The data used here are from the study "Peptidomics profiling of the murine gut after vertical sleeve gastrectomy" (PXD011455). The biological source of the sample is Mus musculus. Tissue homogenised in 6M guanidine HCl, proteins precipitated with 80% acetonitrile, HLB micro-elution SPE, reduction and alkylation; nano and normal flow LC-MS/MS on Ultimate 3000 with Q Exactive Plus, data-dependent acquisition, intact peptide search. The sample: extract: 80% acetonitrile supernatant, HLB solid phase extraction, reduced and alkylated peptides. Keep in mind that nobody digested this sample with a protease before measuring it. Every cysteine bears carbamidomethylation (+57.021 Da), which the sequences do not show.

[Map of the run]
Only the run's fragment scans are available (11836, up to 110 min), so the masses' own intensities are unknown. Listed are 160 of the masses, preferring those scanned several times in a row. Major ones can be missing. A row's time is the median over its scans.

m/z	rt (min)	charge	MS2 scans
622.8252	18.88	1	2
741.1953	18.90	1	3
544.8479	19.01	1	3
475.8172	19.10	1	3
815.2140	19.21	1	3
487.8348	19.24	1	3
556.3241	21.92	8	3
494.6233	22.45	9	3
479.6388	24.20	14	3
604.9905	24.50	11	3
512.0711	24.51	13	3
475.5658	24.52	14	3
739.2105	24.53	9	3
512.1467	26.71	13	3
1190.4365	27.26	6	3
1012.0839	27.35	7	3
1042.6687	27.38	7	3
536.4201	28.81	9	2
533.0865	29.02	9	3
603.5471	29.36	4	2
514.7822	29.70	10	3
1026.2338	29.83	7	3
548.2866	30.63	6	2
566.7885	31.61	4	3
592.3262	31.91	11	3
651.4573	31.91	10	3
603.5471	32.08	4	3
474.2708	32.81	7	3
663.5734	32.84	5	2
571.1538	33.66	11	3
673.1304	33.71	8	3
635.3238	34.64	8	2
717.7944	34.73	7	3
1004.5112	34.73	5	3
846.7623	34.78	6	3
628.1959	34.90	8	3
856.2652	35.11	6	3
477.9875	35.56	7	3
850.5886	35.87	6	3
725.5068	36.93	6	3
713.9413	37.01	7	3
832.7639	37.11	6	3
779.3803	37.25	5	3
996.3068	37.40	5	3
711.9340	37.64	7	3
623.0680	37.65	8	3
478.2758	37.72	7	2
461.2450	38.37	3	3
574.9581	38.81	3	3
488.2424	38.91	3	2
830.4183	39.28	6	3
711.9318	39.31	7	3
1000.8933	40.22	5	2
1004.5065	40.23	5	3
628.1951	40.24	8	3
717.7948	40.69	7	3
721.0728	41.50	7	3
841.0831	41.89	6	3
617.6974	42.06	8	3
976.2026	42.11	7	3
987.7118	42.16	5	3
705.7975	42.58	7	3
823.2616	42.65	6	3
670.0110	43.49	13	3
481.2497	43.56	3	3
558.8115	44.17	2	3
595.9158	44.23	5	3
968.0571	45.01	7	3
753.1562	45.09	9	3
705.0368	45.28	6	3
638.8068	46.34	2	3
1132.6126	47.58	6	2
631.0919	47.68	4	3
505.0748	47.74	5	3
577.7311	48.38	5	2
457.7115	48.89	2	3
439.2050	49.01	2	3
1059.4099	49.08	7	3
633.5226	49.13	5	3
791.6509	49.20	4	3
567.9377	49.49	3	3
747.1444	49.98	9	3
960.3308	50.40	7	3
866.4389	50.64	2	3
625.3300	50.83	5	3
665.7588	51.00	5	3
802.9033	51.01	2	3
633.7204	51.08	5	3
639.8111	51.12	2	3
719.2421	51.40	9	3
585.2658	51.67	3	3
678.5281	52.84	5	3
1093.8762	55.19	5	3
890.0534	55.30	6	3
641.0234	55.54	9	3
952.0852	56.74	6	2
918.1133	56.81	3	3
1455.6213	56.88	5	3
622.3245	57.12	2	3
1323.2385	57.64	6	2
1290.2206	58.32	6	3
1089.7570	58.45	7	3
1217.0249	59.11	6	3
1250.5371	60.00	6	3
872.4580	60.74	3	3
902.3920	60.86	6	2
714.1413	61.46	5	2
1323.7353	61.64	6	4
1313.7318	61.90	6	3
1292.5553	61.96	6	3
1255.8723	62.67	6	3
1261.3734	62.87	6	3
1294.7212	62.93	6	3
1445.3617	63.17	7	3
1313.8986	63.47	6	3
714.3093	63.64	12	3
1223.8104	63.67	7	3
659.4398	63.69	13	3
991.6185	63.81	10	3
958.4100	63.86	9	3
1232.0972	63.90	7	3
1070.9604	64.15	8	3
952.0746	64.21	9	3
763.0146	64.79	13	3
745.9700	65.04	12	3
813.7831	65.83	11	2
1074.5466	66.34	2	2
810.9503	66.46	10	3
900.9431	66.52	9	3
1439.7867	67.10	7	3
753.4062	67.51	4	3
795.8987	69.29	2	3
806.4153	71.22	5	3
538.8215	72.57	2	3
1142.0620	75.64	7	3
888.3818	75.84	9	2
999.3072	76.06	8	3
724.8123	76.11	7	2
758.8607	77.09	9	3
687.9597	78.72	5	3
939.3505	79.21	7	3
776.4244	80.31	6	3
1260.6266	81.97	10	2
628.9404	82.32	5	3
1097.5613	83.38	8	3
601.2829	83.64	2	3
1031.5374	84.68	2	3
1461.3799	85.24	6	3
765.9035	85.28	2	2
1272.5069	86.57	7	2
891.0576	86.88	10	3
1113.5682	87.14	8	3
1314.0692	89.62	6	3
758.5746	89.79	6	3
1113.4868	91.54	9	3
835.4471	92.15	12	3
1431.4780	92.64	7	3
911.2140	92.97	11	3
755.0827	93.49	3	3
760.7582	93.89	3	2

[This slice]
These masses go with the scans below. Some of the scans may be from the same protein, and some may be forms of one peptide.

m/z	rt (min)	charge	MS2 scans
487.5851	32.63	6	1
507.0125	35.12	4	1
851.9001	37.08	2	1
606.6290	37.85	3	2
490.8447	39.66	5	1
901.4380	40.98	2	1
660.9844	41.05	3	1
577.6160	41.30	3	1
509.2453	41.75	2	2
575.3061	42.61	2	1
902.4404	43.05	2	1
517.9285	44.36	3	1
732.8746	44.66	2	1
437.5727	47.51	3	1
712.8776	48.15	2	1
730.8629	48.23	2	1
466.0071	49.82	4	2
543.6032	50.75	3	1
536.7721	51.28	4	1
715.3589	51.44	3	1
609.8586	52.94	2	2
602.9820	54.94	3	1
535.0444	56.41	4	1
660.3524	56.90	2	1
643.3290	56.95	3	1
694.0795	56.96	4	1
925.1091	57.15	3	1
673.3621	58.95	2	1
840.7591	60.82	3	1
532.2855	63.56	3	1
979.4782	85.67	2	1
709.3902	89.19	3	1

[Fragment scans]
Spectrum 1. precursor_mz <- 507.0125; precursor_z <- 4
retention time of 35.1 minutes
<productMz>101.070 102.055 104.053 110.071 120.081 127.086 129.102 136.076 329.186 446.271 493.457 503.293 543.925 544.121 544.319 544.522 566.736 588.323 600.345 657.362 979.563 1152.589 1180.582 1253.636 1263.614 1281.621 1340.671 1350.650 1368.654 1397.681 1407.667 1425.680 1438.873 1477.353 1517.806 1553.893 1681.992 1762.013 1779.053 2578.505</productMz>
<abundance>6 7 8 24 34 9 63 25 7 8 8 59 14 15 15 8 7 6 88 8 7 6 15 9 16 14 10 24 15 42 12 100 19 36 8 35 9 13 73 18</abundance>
Fragment ions: y4 446.271 | y5 +G 503.293 | y6 +P 600.345 | y7 +G 657.362 | y7++ 329.186 | b11 1180.582 | b12 +T 1281.621 | b13 +S 1368.654 | b14 +G 1425.680 | b12-H2O 1263.614 | b13-H2O 1350.650 | b14-H2O 1407.667 | a11 1152.589 | a12 1253.636 | a13 1340.671 | a14 1397.681 | imm. F 120.081
Top candidate: SGPRAFSSRSFTSGPGARIS [fairly high, 90%]
Protein: Keratin, type II cytoskeletal 8 (Krt8, P11679) (or a close relative)

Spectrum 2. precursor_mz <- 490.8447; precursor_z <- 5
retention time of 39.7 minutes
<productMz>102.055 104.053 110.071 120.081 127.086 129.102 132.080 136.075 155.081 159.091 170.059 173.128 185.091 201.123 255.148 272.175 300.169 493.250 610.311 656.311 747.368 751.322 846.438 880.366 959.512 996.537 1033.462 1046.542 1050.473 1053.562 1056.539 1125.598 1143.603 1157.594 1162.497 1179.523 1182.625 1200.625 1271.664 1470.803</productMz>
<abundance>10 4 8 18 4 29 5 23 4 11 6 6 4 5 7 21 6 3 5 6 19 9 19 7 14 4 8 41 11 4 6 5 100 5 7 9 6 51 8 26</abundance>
Fragment ions: y4 610.311 | y5 +H 747.368 | y6 +V 846.438 | y7 +I 959.512 | y8 +S 1046.542 | y9 +P 1143.603 | y10 +G 1200.625 | y11 +A 1271.664 | b2 +WI 300.169 | b8 1050.473 | b9 +E 1179.523 | y9-H2O 1125.598 | y10-H2O 1182.625 | b8-NH3 1033.462 | b9-NH3 1162.497 | a2 272.175 | internal GP-CO 127.086 | internal GP 155.081 | internal IS-CO 173.128 | internal PS 185.091 | internal IS 201.123 | imm. E 102.055 | imm. H 110.071 | imm. F 120.081 | imm. Y 136.075 | imm. W 159.091
Top candidate: WISKQEYDEAGPSIVHRKCF [high, 99%]
Protein: Actin, aortic smooth muscle (Acta2, P62737) (or a close relative)

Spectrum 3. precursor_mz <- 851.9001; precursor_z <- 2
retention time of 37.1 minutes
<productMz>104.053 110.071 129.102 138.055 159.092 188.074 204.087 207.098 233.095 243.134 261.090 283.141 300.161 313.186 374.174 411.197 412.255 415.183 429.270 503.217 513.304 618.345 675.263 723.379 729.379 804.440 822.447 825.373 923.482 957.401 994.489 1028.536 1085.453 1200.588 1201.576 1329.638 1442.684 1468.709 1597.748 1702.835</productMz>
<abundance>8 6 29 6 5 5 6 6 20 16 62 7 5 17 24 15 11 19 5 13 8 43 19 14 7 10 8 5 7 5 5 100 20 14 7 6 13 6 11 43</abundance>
Fragment ions: y2 +TS 207.098 | y6 618.345 | y10 1028.536 | y12 +GD 1200.588 | y13 +E 1329.638 | b2 +ME 261.090 | b3 +L 374.174 | b4 +E 503.217 | b6 +GD 675.263 | b9 +PGQ 957.401 | b10 +Q 1085.453 | b15 1597.748 | y7-NH3 729.379 | a2 233.095 | internal EL 243.134 | internal PGQ 283.141 | internal PSK 313.186 | internal PGQQ 411.197 | internal PSKV 412.255 | internal LEGD 415.183 | internal PSKVT 513.304 | imm. M 104.053
Top candidate: MELEGDPGQQPSKVTS [high, 99%]
Protein: Uncharacterized protein C5orf46 homolog (Gm94, Q3V2D2)

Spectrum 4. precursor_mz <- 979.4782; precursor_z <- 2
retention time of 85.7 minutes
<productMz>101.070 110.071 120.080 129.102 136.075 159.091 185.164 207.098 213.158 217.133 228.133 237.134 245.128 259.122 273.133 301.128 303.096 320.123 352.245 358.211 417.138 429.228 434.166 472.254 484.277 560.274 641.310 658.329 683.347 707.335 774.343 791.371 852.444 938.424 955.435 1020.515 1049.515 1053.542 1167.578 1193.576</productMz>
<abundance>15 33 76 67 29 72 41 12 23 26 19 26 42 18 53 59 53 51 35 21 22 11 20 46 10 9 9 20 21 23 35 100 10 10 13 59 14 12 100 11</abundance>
Fragment ions: y2 +WD 320.123 | y3 +N 434.166 | y6 +PFI 791.371 | y7 +F 938.424 | b2 +VI 213.158 | b4 +TD 429.228 | b5 +M 560.274 | b6 +F 707.335 | b9 +KNA 1020.515 | b10 +F 1167.578 | y3-NH3 417.138 | y6-NH3 774.343 | a2 185.164 | internal FP-CO 217.133 | internal IN 228.133 | internal FP 245.128 | internal NW-CO 273.133 | internal NW 301.128 | internal PFI 358.211 | internal PFIN 472.254 | internal PFINW 658.329 | imm. F 120.080 | imm. W 159.091
Top candidate: VITDMFKNAFPFINWD [high, 99%]
Protein: Keratinocyte differentiation-associated protein (Krtdap, Q3V2T4) (or a close relative)

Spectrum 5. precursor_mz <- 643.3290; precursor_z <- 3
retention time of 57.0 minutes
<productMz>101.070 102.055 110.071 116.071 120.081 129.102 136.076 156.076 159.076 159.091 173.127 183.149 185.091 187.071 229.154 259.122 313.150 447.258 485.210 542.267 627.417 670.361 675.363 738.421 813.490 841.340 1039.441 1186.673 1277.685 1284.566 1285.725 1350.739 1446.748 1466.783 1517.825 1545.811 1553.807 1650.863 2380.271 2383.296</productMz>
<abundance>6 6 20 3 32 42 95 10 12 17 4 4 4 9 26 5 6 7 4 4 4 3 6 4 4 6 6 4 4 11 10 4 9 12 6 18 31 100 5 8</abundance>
Fragment ions: y13 1466.783 | y14 +S 1553.807 | y15 +P 1650.863 | internal PS 185.091 | internal PSGA 313.150 | imm. F 120.081 | imm. Y 136.076 | imm. W 159.091
Top candidate: GGYPSGAWSFWTKKGLVS [low, 60%]
Protein: Cathepsin B (Ctsb, P10605), if the peptide is right

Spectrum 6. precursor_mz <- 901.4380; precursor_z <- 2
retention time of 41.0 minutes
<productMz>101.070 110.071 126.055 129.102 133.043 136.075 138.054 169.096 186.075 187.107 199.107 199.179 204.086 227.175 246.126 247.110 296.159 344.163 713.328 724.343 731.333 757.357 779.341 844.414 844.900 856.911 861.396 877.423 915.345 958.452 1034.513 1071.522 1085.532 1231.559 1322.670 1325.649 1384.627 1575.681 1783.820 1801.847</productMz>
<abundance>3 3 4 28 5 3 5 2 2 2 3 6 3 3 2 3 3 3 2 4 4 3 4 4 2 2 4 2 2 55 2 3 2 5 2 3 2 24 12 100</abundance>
Fragment ions: y6 724.343 | y7 +H 861.396 | y8 +P 958.452 | y9 +I 1071.522 | y10 +C 1231.559 | y14 1575.681 | y15++ +I 844.900 | b2 +II 227.175 | b7 731.333 | b8 +I 844.414 | b15++ 856.911 | y14-H2O++ 779.341 | b7-H2O 713.328 | a2 199.179 | p 1801.847 | imm. H 110.071 | imm. C(cam) 133.043 | imm. Y 136.075
Top candidate: IIGGTECIPHSRPYMA [high, 99%]
Protein: Chymase (Cma1, P21844)

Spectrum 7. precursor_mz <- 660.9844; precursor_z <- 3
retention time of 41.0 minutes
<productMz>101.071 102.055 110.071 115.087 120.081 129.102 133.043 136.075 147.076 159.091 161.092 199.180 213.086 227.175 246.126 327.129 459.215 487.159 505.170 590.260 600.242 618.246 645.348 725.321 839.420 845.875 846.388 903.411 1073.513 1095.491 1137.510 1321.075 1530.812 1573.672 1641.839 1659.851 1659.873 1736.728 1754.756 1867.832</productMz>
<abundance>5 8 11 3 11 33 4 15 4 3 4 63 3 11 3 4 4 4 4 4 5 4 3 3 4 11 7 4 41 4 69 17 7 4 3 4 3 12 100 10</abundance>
Relative to scan 6, this peptide measures about 179.07 Da heavier. Recurring here: scan 6's b2. Shifted by that mass: that scan's y8 to 1137.510 (y9 here), y14 to 1754.756 (y15 here).
Fragment ions: y9 1137.510 | y15 1754.756 | y16 +I 1867.832 | b2 +II 227.175 | y9-CH4SO 1073.513 | a2 199.180 | imm. E 102.055 | imm. H 110.071 | imm. C(cam) 133.043 | imm. Y 136.075
Top candidate: IIGGTECIPHSRPYM[+15.9949]AY [fairly high, 90%]
Protein: Chymase (Cma1, P21844)

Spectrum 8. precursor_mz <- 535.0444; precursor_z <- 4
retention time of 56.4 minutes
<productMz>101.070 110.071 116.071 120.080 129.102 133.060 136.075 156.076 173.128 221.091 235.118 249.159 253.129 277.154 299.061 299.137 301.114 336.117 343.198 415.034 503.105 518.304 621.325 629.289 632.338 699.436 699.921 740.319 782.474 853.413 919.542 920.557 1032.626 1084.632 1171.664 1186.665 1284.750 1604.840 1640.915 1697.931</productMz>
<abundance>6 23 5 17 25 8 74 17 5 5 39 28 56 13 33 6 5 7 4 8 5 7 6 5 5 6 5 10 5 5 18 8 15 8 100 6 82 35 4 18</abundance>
Fragment ions: y1 +H 156.076 | y2 +P 253.129 | y9 1084.632 | y10 +S 1171.664 | y11 +L 1284.750 | y14 +DQL 1640.915 | y15 +G 1697.931 | b2 +LY 277.154 | b6 740.319 | b7 +L 853.413 | y2-H2O 235.118 | a2 249.159 | internal YG 221.091 | internal GDQ 301.114 | internal YGD 336.117 | imm. Q 101.070 | imm. H 110.071 | imm. Y 136.075
Top candidate: LYYGDQLLSLNRIVVHPH [high, 99%]
Protein: Tryptase beta-2 (Tpsb2, P21845)

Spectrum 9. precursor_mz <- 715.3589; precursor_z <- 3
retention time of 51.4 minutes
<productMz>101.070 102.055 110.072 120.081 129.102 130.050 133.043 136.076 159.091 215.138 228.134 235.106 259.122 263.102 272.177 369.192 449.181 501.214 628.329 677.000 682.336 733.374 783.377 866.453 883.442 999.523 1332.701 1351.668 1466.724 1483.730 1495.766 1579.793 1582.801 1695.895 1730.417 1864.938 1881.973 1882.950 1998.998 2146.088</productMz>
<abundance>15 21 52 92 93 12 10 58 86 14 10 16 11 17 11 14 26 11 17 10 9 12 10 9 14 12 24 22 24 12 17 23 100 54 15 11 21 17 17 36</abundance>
Fragment ions: y3 +HNV 369.192 | y12 1332.701 | y13 +Y 1495.766 | y14 +S 1582.801 | y15 +I 1695.895 | y16 +W 1881.973 | b2 +FD 263.102 | b3 +W 449.181 | y16-NH3 1864.938 | a2 235.106 | imm. Q 101.070 | imm. H 110.072 | imm. F 120.081 | imm. Y 136.076 | imm. W 159.091
Top candidate: FDWISYHVGRSLVSQHNV [fairly high, 90%]
Protein: Complement factor I (Cfi, Q61129)

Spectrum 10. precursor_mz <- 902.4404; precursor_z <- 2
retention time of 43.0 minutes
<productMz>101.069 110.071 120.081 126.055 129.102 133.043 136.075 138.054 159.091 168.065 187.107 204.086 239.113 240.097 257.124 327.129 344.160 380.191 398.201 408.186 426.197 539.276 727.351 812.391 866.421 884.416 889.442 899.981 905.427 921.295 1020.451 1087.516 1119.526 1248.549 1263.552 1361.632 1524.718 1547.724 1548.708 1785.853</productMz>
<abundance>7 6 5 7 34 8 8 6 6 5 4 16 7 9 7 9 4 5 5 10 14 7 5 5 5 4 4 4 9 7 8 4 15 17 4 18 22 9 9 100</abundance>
Fragment ions: y9 905.427 | y10 +D 1020.451 | y11 +V 1119.526 | y12 +E 1248.549 | y13 +L 1361.632 | y15 +SV 1547.724 | b2 +QQ 257.124 | b3 +S 344.160 | y8-NH3++ 380.191 | b2-H2O 239.113 | b2-NH3 240.097 | b3-NH3 327.129 | b4-NH3 426.197 | b5-NH3 539.276 | b13-H2O++ 727.351 | b14-H2O 1524.718 | b15-H2O++ 812.391 | a1 101.069 | internal SV 187.107
Top candidate: QQSVLEVDERGTEAVSG [fairly high, 90%]
Protein: Protein Z-dependent protease inhibitor (Serpina10, Q8R121)

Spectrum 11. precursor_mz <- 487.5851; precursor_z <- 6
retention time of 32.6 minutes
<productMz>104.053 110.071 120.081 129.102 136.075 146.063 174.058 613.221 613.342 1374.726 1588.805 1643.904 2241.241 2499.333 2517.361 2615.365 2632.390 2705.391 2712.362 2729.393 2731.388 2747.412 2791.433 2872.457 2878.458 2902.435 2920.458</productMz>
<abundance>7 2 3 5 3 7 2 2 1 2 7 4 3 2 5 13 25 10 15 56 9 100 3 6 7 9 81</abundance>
Fragment ions: y10 1374.726 | y12 +LR 1643.904 | y16 2241.241 | y18 +FE 2517.361 | y19 +D 2632.390 | y20 +D 2747.412 | b1 +[+42.0106]-M 174.058 | y18-H2O 2499.333 | y19-NH3 2615.365 | y20-H2O 2729.393 | a1 146.063 | p 2920.458 | imm. M 104.053 | imm. F 120.081
Top candidate: [+42.0106]-MDDFERRRELRRQKREEMRLE [fairly high, 90%]
Protein: Caldesmon 1 (Cald1, E9QA15)

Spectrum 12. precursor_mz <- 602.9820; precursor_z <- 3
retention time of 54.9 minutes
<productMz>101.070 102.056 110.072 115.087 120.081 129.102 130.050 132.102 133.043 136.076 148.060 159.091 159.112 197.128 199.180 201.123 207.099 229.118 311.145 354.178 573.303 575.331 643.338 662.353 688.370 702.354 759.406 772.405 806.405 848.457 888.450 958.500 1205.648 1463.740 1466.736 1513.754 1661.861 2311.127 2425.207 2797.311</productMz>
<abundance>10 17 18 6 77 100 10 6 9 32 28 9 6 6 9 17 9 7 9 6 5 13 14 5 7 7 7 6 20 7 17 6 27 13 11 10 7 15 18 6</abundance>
Fragment ions: y1 +E 148.060 | y6 643.338 | y7 +Y 806.405 | b6 688.370 | b7 +A 759.406 | b8 +E 888.450 | y1-H2O 130.050 | y2-H2O 229.118 | a2 159.112 | imm. E 102.056 | imm. Y 136.076
Top candidate: SVKEIMAEIYKNGPVE [fairly high, 90%]
Protein: Cathepsin B (Ctsb, P10605)

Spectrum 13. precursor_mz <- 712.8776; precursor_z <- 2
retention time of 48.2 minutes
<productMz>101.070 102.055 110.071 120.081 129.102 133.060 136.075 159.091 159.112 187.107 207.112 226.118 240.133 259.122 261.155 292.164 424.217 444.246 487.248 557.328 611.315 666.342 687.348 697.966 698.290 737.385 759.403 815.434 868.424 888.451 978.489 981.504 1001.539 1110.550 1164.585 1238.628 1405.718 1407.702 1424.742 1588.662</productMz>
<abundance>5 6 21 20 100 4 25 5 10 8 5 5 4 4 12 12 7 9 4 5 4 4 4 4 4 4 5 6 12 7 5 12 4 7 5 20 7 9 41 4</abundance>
Against scan 12, the neutral mass is about 382.18 Da lighter. Recurring here: that scan's b7 and b8. Shifted by that mass: scan 12's y6 to 261.155 (y2 here), y7 to 424.217 (y3 here).
Fragment ions: y1 +N 133.060 | y2 +K 261.155 | y3 +Y 424.217 | y5 +EI 666.342 | y6 +A 737.385 | y7 +M 868.424 | y8 +I 981.504 | y9 +E 1110.550 | y10 +K 1238.628 | b2 +SV 187.107 | b4 +KE 444.246 | b5 +I 557.328 | b7 +MA 759.403 | b8 +E 888.451 | b9 +I 1001.539 | b10 +Y 1164.585 | y10-NH3++ 611.315 | a2 159.112 | p 1424.742 | imm. E 102.055 | imm. Y 136.075
Top candidate: SVKEIMAEIYKN [high, 99%]
Protein: Cathepsin B (Ctsb, P10605)

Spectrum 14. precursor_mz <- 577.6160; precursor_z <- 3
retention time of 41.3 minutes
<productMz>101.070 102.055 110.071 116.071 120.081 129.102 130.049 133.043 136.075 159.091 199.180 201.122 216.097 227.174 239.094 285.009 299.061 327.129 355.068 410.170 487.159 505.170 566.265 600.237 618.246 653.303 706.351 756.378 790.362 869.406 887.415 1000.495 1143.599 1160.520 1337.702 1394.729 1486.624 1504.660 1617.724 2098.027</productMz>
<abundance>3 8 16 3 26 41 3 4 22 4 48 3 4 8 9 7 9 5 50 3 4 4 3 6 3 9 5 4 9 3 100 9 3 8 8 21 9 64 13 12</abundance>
Relative to scan 6, the neutral mass is about 71.04 Da lighter. The peaks in common include that scan's b2. Shifted by that mass: that scan's y6 to 653.303 (y5 here), y7 to 790.362 (y6 here), y8 to 887.415 (y7 here), y9 to 1000.495 (y8 here), y10 to 1160.520 (y9 here).
Fragment ions: y3 +PYM 410.170 | y4 +R 566.265 | y5 +S 653.303 | y6 +H 790.362 | y7 +P 887.415 | y8 +I 1000.495 | y9 +C 1160.520 | y13 1504.660 | y14 +I 1617.724 | b2 +II 227.174 | y7-H2O 869.406 | y13-H2O 1486.624 | a2 199.180 | internal GGT 216.097 | imm. E 102.055 | imm. H 110.071 | imm. C(cam) 133.043 | imm. Y 136.075
Top candidate: IIGGTECIPHSRPYM [high, 99%]
Protein: Chymase (Cma1, P21844)

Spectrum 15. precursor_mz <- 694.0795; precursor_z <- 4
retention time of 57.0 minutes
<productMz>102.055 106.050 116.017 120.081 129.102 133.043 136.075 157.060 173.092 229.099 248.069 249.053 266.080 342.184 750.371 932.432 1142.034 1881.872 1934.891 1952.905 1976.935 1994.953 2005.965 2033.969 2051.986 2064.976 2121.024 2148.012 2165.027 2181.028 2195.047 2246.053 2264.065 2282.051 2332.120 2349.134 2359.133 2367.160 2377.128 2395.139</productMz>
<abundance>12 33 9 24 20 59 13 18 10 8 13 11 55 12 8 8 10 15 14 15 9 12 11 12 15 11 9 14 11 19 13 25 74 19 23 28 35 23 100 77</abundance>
Fragment ions: y1 +S 106.050 | y2 +C 266.080 | b15 1881.872 | b16 +A 1952.905 | b17 +V 2051.986 | b18 +E 2181.028 | b19 +T 2282.051 | b20 +L 2395.139 | y2-H2O 248.069 | b15-H2O++ 932.432 | b16-H2O 1934.891 | b17-H2O 2033.969 | b19-H2O 2264.065 | b20-H2O 2377.128 | a1 102.055 | a2 173.092 | a20 2367.160 | imm. F 120.081 | imm. C(cam) 133.043
Top candidate: EASNCFTIRHFENKFAVETLICS [fairly high, 90%]
Protein: Integral membrane protein 2B (Itm2b, O89051)

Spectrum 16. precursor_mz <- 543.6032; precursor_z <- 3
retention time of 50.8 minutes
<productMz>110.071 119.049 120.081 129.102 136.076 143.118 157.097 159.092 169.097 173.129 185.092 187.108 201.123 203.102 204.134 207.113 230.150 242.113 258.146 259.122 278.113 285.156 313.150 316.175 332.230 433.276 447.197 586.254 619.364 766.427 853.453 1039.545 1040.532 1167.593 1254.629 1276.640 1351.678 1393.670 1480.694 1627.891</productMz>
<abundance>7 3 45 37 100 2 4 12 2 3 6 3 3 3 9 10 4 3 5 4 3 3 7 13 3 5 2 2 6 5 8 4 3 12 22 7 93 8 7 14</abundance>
Fragment ions: y2 +KG 204.134 | y3 +K 332.230 | y4 +T 433.276 | y5 +W 619.364 | y6 +F 766.427 | y7 +S 853.453 | y8 +W 1039.545 | y10 +GA 1167.593 | y11 +S 1254.629 | y12 +P 1351.678 | b3 +GGY 278.113 | y2-NH3 187.108 | internal PS-CO 157.097 | internal PS 185.092 | internal TK 230.150 | internal PSG 242.113 | internal PSGA 313.150 | imm. F 120.081 | imm. Y 136.076 | imm. W 159.092
Top candidate: GGYPSGAWSFWTKKG [fairly high, 90%]
Protein: Cathepsin B (Ctsb, P10605)

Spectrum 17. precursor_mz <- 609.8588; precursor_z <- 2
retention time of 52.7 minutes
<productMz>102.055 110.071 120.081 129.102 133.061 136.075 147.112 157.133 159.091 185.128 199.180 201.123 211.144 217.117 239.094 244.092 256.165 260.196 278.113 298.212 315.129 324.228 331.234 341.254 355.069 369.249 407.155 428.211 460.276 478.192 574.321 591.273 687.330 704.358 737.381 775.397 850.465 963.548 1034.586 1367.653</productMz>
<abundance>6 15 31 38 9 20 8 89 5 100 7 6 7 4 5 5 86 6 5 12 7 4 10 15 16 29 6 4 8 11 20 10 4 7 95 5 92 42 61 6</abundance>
Fragment ions: y1 +K 147.112 | y2 +L 260.196 | y3 +A 331.234 | y4 +E 460.276 | y5 +N 574.321 | y6 +Y 737.381 | y7 +I 850.465 | y8 +L 963.548 | y9 +A 1034.586 | b2 +AL 185.128 | b3 +A 256.165 | b4 +L 369.249 | y1-H2O 129.102 | a2 157.133 | a4 341.254 | internal NE 244.092 | internal YN 278.113 | internal LAL 298.212 | internal NEA 315.129 | internal YNE 407.155 | internal NEAL 428.211 | internal YNEA 478.192 | imm. E 102.055 | imm. Y 136.075
Top candidate: ALALIYNEALK [high, 99%]
Protein: Protein S100-A6 (S100a6, P14069)

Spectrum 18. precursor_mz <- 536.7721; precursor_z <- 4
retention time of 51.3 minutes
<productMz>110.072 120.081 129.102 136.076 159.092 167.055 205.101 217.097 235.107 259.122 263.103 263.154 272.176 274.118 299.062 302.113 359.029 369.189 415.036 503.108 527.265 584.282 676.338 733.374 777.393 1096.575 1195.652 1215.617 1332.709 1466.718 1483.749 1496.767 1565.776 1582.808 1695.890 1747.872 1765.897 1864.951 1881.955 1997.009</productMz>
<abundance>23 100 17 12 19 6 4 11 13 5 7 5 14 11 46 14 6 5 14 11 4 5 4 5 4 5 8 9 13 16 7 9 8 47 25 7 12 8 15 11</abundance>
The same neutral mass as scan 9, in a different charge state and at about the same time. Shared peaks include that scan's b2, y3, y12, y14, y15 and y16.
Fragment ions: y3 +HNV 369.189 | y5 +SQ 584.282 | y10 1096.575 | y11 +V 1195.652 | y12 +H 1332.709 | y14 +SY 1582.808 | y15 +I 1695.890 | y16 +W 1881.955 | y17 +D 1997.009 | b2 +FD 263.103 | b17+++ 676.338 | y14-NH3 1565.776 | y16-NH3 1864.951 | a2 235.107 | internal DW-CO 274.118 | internal DW 302.113 | imm. H 110.072 | imm. F 120.081 | imm. Y 136.076 | imm. W 159.092
Top candidate: FDWISYHVGRSLVSQHNV [high, 99%]
Protein: Complement factor I (Cfi, Q61129)

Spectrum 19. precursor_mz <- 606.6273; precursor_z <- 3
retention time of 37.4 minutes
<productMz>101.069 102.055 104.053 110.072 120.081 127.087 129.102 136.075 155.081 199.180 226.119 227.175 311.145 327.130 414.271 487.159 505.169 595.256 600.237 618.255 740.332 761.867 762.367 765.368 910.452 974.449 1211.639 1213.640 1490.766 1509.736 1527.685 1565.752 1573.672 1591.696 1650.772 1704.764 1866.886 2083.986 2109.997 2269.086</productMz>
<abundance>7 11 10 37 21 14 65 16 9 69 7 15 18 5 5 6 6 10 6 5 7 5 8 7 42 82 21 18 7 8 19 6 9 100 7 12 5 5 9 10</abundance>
Compared with scan 6, this peptide measures about 16.00 Da heavier. The peaks in common include scan 6's b2. Shifted by that mass: scan 6's y6 to 740.332, y8 to 974.449, y14 to 1591.696.
Fragment ions: y6 740.332 | y8 +PH 974.449 | y14 1591.696 | y15 +I 1704.764 | b2 +II 227.175 | y8-CH4SO 910.452 | y14-H2O 1573.672 | a2 199.180 | imm. E 102.055 | imm. M 104.053 | imm. H 110.072 | imm. Y 136.075
Top candidate: IIGGTECIPHSRPYM[+15.9949]A [fairly high, 90%]
Protein: Chymase (Cma1, P21844)

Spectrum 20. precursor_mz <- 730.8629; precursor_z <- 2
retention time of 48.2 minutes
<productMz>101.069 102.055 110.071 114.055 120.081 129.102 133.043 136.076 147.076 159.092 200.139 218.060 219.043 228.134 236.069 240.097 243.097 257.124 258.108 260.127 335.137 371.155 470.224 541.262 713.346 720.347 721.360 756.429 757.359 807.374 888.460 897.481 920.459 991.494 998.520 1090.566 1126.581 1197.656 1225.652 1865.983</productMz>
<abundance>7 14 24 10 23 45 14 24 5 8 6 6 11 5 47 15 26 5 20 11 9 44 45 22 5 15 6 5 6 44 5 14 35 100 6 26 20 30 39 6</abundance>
Fragment ions: y2 +CG 236.069 | y3 +V 335.137 | y6 +RTQ 720.347 | y7 +S 807.374 | y8 +L 920.459 | y9 +A 991.494 | y10 +V 1090.566 | b1 +[+42.0106]-A 114.055 | b2 +E 243.097 | b3 +Q 371.155 | b4 +V 470.224 | b5 +A 541.262 | b8 +LSR 897.481 | b9 +T 998.520 | b10 +Q 1126.581 | b11 +V 1225.652 | y2-H2O 218.060 | a11 1197.656 | internal QV-CO 200.139 | internal QV 228.134 | internal EQ-H2O 240.097 | internal EQ 258.108 | imm. E 102.055 | imm. C(cam) 133.043
Top candidate: [+42.0106]-AEQVALSRTQVCG [high, 99%]
Protein: Glucose-6-phosphate 1-dehydrogenase X (G6pdx, Q00612)

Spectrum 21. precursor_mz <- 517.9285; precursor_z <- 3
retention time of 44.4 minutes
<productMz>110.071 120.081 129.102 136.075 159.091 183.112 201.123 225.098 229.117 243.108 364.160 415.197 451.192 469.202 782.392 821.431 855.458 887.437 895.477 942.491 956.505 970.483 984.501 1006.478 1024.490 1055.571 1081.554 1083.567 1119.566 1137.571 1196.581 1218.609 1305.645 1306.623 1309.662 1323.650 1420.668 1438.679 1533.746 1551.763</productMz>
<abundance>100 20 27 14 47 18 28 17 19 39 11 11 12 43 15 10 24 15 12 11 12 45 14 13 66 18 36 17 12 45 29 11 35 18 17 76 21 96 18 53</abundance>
Fragment ions: y2 +HS 243.108 | y4 +PE 469.202 | y7 +RYV 887.437 | y8 +H 1024.490 | y9 +I 1137.571 | y10 +W 1323.650 | y11 +D 1438.679 | b2 +LD 229.117 | b3 +W 415.197 | b6 +IHR 821.431 | b7 +Y 984.501 | b8 +V 1083.567 | b10 +PE 1309.662 | y2-H2O 225.098 | y4-H2O 451.192 | y8-H2O 1006.478 | y9-H2O 1119.566 | y10-H2O 1305.645 | y10-NH3 1306.623 | y11-H2O 1420.668 | a2 201.123 | a7 956.505 | a8 1055.571 | p 1551.763 | internal PEH 364.160 | imm. H 110.071 | imm. Y 136.075 | imm. W 159.091
Top candidate: LDWIHRYVPEHS [high, 99%]
Protein: Tryptase beta-2 (Tpsb2, P21845)

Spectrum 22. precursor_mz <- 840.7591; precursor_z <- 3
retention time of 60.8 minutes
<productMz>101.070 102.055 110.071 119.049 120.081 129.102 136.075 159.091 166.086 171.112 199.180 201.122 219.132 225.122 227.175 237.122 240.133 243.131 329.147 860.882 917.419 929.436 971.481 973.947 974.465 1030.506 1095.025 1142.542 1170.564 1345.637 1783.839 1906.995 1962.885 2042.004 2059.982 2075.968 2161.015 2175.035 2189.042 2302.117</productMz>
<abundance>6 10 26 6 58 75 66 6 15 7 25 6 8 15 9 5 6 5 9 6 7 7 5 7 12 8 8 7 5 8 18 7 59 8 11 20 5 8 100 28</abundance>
Fragment ions: y2 +VT 219.132 | b2 +II 227.175 | b16 1783.839 | b17++ +Y 973.947 | b18 +L 2059.982 | b18++ 1030.506 | b19 +E 2189.042 | b19++ 1095.025 | b20 +I 2302.117 | y1-H2O 102.055 | y2-H2O 201.122 | b18-H2O 2042.004 | b20-H2O++ 1142.542 | a2 199.180 | internal IG 171.112 | internal LE-H2O 225.122 | internal LE 243.131 | imm. H 110.071 | imm. Y 136.075
Top candidate: IIGGTECIPHSRPYMAYLEIVT [fairly high, 90%]
Protein: Chymase (Cma1, P21844)

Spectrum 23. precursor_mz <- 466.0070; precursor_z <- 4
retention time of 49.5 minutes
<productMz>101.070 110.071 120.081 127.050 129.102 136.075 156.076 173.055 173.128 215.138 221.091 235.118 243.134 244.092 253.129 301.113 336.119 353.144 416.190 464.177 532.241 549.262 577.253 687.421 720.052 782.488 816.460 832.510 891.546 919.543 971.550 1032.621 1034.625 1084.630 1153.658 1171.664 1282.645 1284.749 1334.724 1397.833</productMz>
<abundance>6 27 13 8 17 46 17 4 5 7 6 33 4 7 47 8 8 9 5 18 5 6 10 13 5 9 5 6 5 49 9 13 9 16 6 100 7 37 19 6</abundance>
Compared with scan 8, the neutral mass is about 276.15 Da lighter. The peaks in common include scan 8's y1, y2, y9, y10 and y11. Moved by the same mass: that scan's b6 to 464.177 (b4 here).
Fragment ions: y1 +H 156.076 | y2 +P 253.129 | y8 971.550 | y9 +L 1084.630 | y10 +S 1171.664 | y11 +L 1284.749 | y12 +L 1397.833 | b2 +YG 221.091 | b3 +D 336.119 | b4 +Q 464.177 | y2-H2O 235.118 | y10-H2O 1153.658 | internal GD 173.055 | internal DQ 244.092 | internal GDQ 301.113 | imm. Q 101.070 | imm. H 110.071 | imm. Y 136.075
Top candidate: YGDQLLSLNRIVVHPH [high, 99%]
Protein: Tryptase beta-2 (Tpsb2, P21845)

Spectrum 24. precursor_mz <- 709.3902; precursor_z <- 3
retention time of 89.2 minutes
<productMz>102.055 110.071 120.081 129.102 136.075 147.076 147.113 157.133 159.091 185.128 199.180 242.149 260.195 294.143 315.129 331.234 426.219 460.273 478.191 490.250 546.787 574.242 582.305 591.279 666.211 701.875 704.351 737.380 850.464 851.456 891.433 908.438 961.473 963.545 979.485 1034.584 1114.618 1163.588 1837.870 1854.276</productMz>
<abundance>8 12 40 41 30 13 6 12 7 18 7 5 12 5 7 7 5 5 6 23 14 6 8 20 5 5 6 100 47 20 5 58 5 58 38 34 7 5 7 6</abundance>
Compared with scan 17, the neutral mass is about 907.45 Da heavier. Shared peaks include scan 17's y1, y2, y3, y4, y6, y7, y8 and y9. Moved by the same mass: that scan's b3 to 1163.588 (b11 here).
Fragment ions: y1 +K 147.113 | y2 +L 260.195 | y3 +A 331.234 | y4 +E 460.273 | y6 +YN 737.380 | y7 +I 850.464 | y8 +L 963.545 | y9 +A 1034.584 | b5 591.279 | b8 +FLG 908.438 | b9 +A 979.485 | b11 +LA 1163.588 | y1-H2O 129.102 | b5-NH3 574.242 | b8-NH3 891.433 | b9-H2O 961.473 | internal AL-CO 157.133 | internal AL 185.128 | internal LGA 242.149 | internal NEA 315.129 | internal YNEA 478.191 | imm. E 102.055 | imm. F 120.081 | imm. Y 136.075
Top candidate: QEYVAFLGALALIYNEALK [high, 99%]
Protein: Protein S100-A6 (S100a6, P14069)

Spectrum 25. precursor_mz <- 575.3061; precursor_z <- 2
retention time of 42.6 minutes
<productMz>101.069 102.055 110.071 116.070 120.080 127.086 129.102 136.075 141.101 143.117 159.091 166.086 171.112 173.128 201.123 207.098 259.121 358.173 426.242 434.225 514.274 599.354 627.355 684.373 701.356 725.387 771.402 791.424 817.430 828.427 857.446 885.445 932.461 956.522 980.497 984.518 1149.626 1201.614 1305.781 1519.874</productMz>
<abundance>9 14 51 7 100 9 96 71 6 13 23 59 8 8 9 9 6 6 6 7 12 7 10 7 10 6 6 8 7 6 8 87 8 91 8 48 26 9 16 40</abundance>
Fragment ions: y1 +F 166.086 | b5 358.173 | b6 +R 514.274 | b7 +I 627.355 | b8 +G 684.373 | b9 +S 771.402 | b10 +G 828.427 | b11 +G 885.445 | b12 +V 984.518 | b11-H2O++ 434.225 | a12 956.522 | imm. F 120.080
Top candidate: GGGSVRIGSGGVF [high, 99%]
Protein: Keratin, type I cytoskeletal 19 (Krt19, P19001) (or a close relative)

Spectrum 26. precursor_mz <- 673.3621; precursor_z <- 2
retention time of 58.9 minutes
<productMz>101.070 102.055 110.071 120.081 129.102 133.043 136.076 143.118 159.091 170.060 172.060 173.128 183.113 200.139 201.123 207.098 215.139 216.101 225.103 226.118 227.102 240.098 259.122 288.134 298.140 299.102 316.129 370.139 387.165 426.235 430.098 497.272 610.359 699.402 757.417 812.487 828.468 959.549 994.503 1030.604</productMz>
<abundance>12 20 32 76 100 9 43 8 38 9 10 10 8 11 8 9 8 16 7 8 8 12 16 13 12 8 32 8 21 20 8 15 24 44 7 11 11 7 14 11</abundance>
Fragment ions: y7 699.402 | y8 +L 812.487 | y9 +F 959.549 | y10 +A 1030.604 | b2 +WE 316.129 | b3 +A 387.165 | a2 288.134 | internal PEA 298.140 | internal PEAK 426.235 | internal PEAKA 497.272 | internal PEAKAI 610.359 | imm. E 102.055 | imm. F 120.081 | imm. W 159.091
Top candidate: WEAFLPEAKAIA [fairly high, 90%]
Protein: Sorting nexin-2 (Snx2, Q9CWK8)

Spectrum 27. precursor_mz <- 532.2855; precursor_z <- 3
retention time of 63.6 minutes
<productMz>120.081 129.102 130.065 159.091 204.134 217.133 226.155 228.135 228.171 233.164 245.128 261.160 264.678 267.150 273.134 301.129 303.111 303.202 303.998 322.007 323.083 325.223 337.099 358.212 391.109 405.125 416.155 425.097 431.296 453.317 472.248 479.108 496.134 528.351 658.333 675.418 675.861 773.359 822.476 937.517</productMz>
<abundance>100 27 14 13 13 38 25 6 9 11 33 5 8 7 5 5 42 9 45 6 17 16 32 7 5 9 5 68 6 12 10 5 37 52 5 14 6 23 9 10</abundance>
Fragment ions: y2 +KG 204.134 | y3 +V 303.202 | y4 +K 431.296 | y5 +P 528.351 | y5++ 264.678 | y6 +F 675.418 | y8 +DF 937.517 | y11++ +INW 675.861 | b2 +PF 245.128 | b3 +I 358.212 | b5 +NW 658.333 | b6 +D 773.359 | a2 217.133 | internal PK 226.155 | internal IN 228.135 | internal KV 228.171 | internal FI-CO 233.164 | internal FI 261.160 | internal NW-CO 273.134 | internal NW 301.129 | internal PKV 325.223 | internal NWD 416.155 | internal PKVK 453.317 | imm. F 120.081 | imm. W 159.091
Top candidate: PFINWDFFPKVKG [high, 99%]
Protein: Keratinocyte differentiation-associated protein (Krtdap, Q3V2T4) (or a close relative)

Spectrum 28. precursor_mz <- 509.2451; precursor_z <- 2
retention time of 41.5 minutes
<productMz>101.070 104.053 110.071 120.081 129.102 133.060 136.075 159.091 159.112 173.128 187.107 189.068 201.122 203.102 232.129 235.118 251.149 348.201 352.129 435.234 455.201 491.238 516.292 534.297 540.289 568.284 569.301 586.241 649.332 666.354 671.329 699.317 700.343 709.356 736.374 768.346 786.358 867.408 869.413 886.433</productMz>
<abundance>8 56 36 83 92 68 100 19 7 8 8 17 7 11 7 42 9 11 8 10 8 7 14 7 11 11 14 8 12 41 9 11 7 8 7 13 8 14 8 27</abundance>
Fragment ions: y1 +N 133.060 | y2 +V 232.129 | y5 +HIS 569.301 | y6 +P 666.354 | y8 +GY 886.433 | b2 +MG 189.068 | b3 +Y 352.129 | b5 +PH 586.241 | b6 +I 699.317 | b7 +S 786.358 | y6-NH3 649.332 | y8-NH3 869.413 | b7-H2O 768.346 | b8-H2O 867.408 | a6 671.329 | internal SV-CO 159.112 | internal IS-CO 173.128 | internal SV 187.107 | internal IS 201.122 | internal PH 235.118 | internal HI 251.149 | internal PHI 348.201 | internal PHIS 435.234 | internal GYPH 455.201 | internal PHISV 534.297 | imm. M 104.053 | imm. H 110.071 | imm. Y 136.075
Top candidate: MGYPHISVN [high, 99%]
Protein: Cathepsin D (Ctsd, P18242)

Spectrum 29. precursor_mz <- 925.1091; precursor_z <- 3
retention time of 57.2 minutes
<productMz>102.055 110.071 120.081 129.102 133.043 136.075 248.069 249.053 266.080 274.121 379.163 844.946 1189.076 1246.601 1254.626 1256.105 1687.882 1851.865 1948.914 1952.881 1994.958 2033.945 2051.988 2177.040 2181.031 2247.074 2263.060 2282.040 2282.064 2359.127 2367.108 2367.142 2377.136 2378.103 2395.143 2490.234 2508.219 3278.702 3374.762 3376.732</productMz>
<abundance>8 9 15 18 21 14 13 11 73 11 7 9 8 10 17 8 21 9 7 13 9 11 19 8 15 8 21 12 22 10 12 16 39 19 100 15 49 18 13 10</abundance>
The same neutral mass as scan 15, at another charge and at about the same time. The peaks in common include scan 15's b16, b17, b18, b19, b20 and y2.
Fragment ions: y2 +CS 266.080 | y3 +I 379.163 | b16 1952.881 | b17 +V 2051.988 | b18 +E 2181.031 | b19 +T 2282.064 | b20 +L 2395.143 | b21 +I 2508.219 | b21++ 1254.626 | y2-H2O 248.069 | b17-H2O 2033.945 | b20-H2O 2377.136 | b20-NH3 2378.103 | b20-H2O++ 1189.076 | b21-H2O 2490.234 | a1 102.055 | a20 2367.142 | internal IC 274.121 | imm. H 110.071 | imm. F 120.081 | imm. C(cam) 133.043
Top candidate: EASNCFTIRHFENKFAVETLICS [fairly high, 90%]
Protein: Integral membrane protein 2B (Itm2b, O89051)

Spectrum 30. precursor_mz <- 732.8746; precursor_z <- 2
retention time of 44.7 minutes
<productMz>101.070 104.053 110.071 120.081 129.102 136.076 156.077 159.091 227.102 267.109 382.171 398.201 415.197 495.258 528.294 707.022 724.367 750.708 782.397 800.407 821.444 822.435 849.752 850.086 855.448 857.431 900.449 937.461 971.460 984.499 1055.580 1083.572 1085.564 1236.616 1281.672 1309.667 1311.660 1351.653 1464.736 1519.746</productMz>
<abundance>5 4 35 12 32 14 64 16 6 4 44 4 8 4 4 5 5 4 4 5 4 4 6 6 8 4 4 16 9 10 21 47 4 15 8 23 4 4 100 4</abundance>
Compared with scan 21, the neutral mass is about 87.03 Da lighter. Shared peaks include that scan's b3, b6, b7, b8 and b10. Shifted by that mass: that scan's y2 to 156.077 (y1 here), y4 to 382.171 (y3 here), y7 to 800.407 (y6 here), y8 to 937.461 (y7 here), y10 to 1236.616 (y9 here).
Fragment ions: y1 +H 156.077 | y3 +PE 382.171 | y6 +RYV 800.407 | y7 +H 937.461 | y9 +WI 1236.616 | y10 +D 1351.653 | b3 +LDW 415.197 | b6 +IHR 821.444 | b7 +Y 984.499 | b8 +V 1083.572 | b10 +PE 1309.667 | y2-H2O 267.109 | y6-H2O 782.397 | a8 1055.580 | a10 1281.672 | p 1464.736 | internal PE 227.102 | imm. H 110.071 | imm. Y 136.076 | imm. W 159.091
Top candidate: LDWIHRYVPEH [high, 99%]
Protein: Tryptase beta-2 (Tpsb2, P21845)

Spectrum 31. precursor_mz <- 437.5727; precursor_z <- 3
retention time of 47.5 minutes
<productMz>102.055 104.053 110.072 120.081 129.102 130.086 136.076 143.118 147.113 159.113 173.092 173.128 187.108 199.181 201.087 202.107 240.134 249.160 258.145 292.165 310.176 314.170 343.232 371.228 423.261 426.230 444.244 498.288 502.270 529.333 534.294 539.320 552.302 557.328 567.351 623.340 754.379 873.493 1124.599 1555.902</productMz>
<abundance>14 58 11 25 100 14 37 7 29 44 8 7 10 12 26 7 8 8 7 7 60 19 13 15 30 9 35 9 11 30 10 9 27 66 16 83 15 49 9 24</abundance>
Compared with scan 13, this peptide measures about 114.04 Da lighter. Shared peaks include scan 13's b2, b4 and b5. Shifted by that mass: scan 13's y2 to 147.113 (y1 here), y3 to 310.176 (y2 here), y5 to 552.302 (y4 here), y6 to 623.340 (y5 here), y7 to 754.379 (y6 here).
Fragment ions: y1 +K 147.113 | y2 +Y 310.176 | y3 +I 423.261 | y4 +E 552.302 | y5 +A 623.340 | y6 +M 754.379 | y9 +KEI 1124.599 | b2 +SV 187.108 | b4 +KE 444.244 | b5 +I 557.328 | y1-H2O 129.102 | y1-NH3 130.086 | y2-H2O 292.165 | y4-H2O 534.294 | b4-H2O 426.230 | b5-H2O 539.320 | a2 159.113 | a5 529.333 | internal AE-CO 173.092 | internal AE 201.087 | internal KE-H2O 240.134 | internal KE 258.145 | internal AEI 314.170 | internal KEI 371.228 | internal KEIM 502.270 | imm. E 102.055 | imm. M 104.053 | imm. Y 136.076
Top candidate: SVKEIMAEIYK [high, 99%]
Protein: Cathepsin B (Ctsb, P10605)

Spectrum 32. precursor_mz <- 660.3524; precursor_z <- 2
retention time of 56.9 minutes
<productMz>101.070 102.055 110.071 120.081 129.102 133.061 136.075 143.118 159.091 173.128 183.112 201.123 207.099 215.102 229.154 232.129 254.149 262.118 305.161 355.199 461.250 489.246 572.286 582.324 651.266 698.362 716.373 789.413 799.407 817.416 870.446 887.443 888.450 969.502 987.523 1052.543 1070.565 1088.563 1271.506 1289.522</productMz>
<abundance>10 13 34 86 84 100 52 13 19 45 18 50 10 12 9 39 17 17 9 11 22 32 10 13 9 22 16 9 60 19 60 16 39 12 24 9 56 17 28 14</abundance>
Fragment ions: y1 +N 133.061 | y2 +V 232.129 | b3 +FGG 262.118 | b6 +AGV 489.246 | b9 +GGI 716.373 | b10 +T 817.416 | b11 +A 888.450 | b12 +V 987.523 | b13 +T 1088.563 | y2-NH3 215.102 | b9-H2O 698.362 | b10-H2O 799.407 | b11-H2O 870.446 | b12-H2O 969.502 | b13-H2O 1070.565 | a6 461.250 | internal VT-CO 173.128 | internal VT-H2O 183.112 | internal VT 201.123 | imm. F 120.081
Top candidate: FGGAGVGGITAVTVN [high, 99%]
Protein: Keratin, type II cytoskeletal 8 (Krt8, P11679) (or a close relative)

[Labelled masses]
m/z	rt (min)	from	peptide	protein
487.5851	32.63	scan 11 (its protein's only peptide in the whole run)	[+42.0106]-MDDFERRRELRRQKREEMRLE	Cald1 (rests on one peptide)
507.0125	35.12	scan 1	SGPRAFSSRSFTSGPGARIS	Krt8 (or a close relative)
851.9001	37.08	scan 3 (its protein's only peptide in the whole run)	MELEGDPGQQPSKVTS	Gm94 (rests on one peptide)
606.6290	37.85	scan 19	IIGGTECIPHSRPYM[+15.9949]A	Cma1
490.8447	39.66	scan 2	WISKQEYDEAGPSIVHRKCF	Acta2 (or a close relative)
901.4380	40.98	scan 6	IIGGTECIPHSRPYMA	Cma1
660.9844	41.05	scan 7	IIGGTECIPHSRPYM[+15.9949]AY	Cma1
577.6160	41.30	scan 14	IIGGTECIPHSRPYM	Cma1
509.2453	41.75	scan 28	MGYPHISVN	Ctsd
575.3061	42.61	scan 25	GGGSVRIGSGGVF	Krt19 (or a close relative)
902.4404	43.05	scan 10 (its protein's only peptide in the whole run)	QQSVLEVDERGTEAVSG	Serpina10 (rests on one peptide)
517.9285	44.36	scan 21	LDWIHRYVPEHS	Tpsb2
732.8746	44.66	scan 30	LDWIHRYVPEH	Tpsb2
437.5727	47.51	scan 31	SVKEIMAEIYK	Ctsb
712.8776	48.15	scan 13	SVKEIMAEIYKN	Ctsb
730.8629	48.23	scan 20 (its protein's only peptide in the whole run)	[+42.0106]-AEQVALSRTQVCG	G6pdx (rests on one peptide)
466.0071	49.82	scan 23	YGDQLLSLNRIVVHPH	Tpsb2
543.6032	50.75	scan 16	GGYPSGAWSFWTKKG	Ctsb
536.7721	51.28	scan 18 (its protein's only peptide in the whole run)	FDWISYHVGRSLVSQHNV	Cfi (rests on one peptide)
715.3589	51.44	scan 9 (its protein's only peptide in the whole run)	FDWISYHVGRSLVSQHNV	Cfi (rests on one peptide)
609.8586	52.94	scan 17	ALALIYNEALK	S100a6
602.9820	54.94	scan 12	SVKEIMAEIYKNGPVE	Ctsb
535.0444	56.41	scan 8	LYYGDQLLSLNRIVVHPH	Tpsb2
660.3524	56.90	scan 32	FGGAGVGGITAVTVN	Krt8 (or a close relative)
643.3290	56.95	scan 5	GGYPSGAWSFWTKKGLVS (uncertain)	Ctsb, if the peptide is right
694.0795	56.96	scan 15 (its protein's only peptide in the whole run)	EASNCFTIRHFENKFAVETLICS	Itm2b (rests on one peptide)
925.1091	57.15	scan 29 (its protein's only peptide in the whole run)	EASNCFTIRHFENKFAVETLICS	Itm2b (rests on one peptide)
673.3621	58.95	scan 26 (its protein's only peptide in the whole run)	WEAFLPEAKAIA	Snx2 (rests on one peptide)
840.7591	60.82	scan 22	IIGGTECIPHSRPYMAYLEIVT	Cma1
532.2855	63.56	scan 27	PFINWDFFPKVKG	Krtdap (or a close relative)
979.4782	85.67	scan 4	VITDMFKNAFPFINWD	Krtdap (or a close relative)
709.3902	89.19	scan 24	QEYVAFLGALALIYNEALK	S100a6

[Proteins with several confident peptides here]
- Scans 1 and 32: 2 peptides of Keratin, type II cytoskeletal 8 (Krt8, P11679). These scans cover residues 15-34 and 61-75 of its 490 residues.
- Scans 4 and 27: 2 peptides of Keratinocyte differentiation-associated protein (Krtdap, Q3V2T4). These scans cover residues 71-93 of its 102 residues.
- Scans 6, 7, 14, 19 and 22: 4 peptides of Chymase (Cma1, P21844). These scans cover residues 22-43 of its 247 residues.
- Scans 8, 21, 23 and 30: 4 peptides of Tryptase beta-2 (Tpsb2, P21845). These scans cover residues 96-113 and 265-276 of its 276 residues.
- Scans 12, 13, 16 and 31: 4 peptides of Cathepsin B (Ctsb, P10605). These scans cover residues 152-166 and 235-250 of its 339 residues. Scan 5 may belong here too.
- Scans 17 and 24: 2 peptides of Protein S100-A6 (S100a6, P14069). These scans cover residues 71-89 of its 89 residues.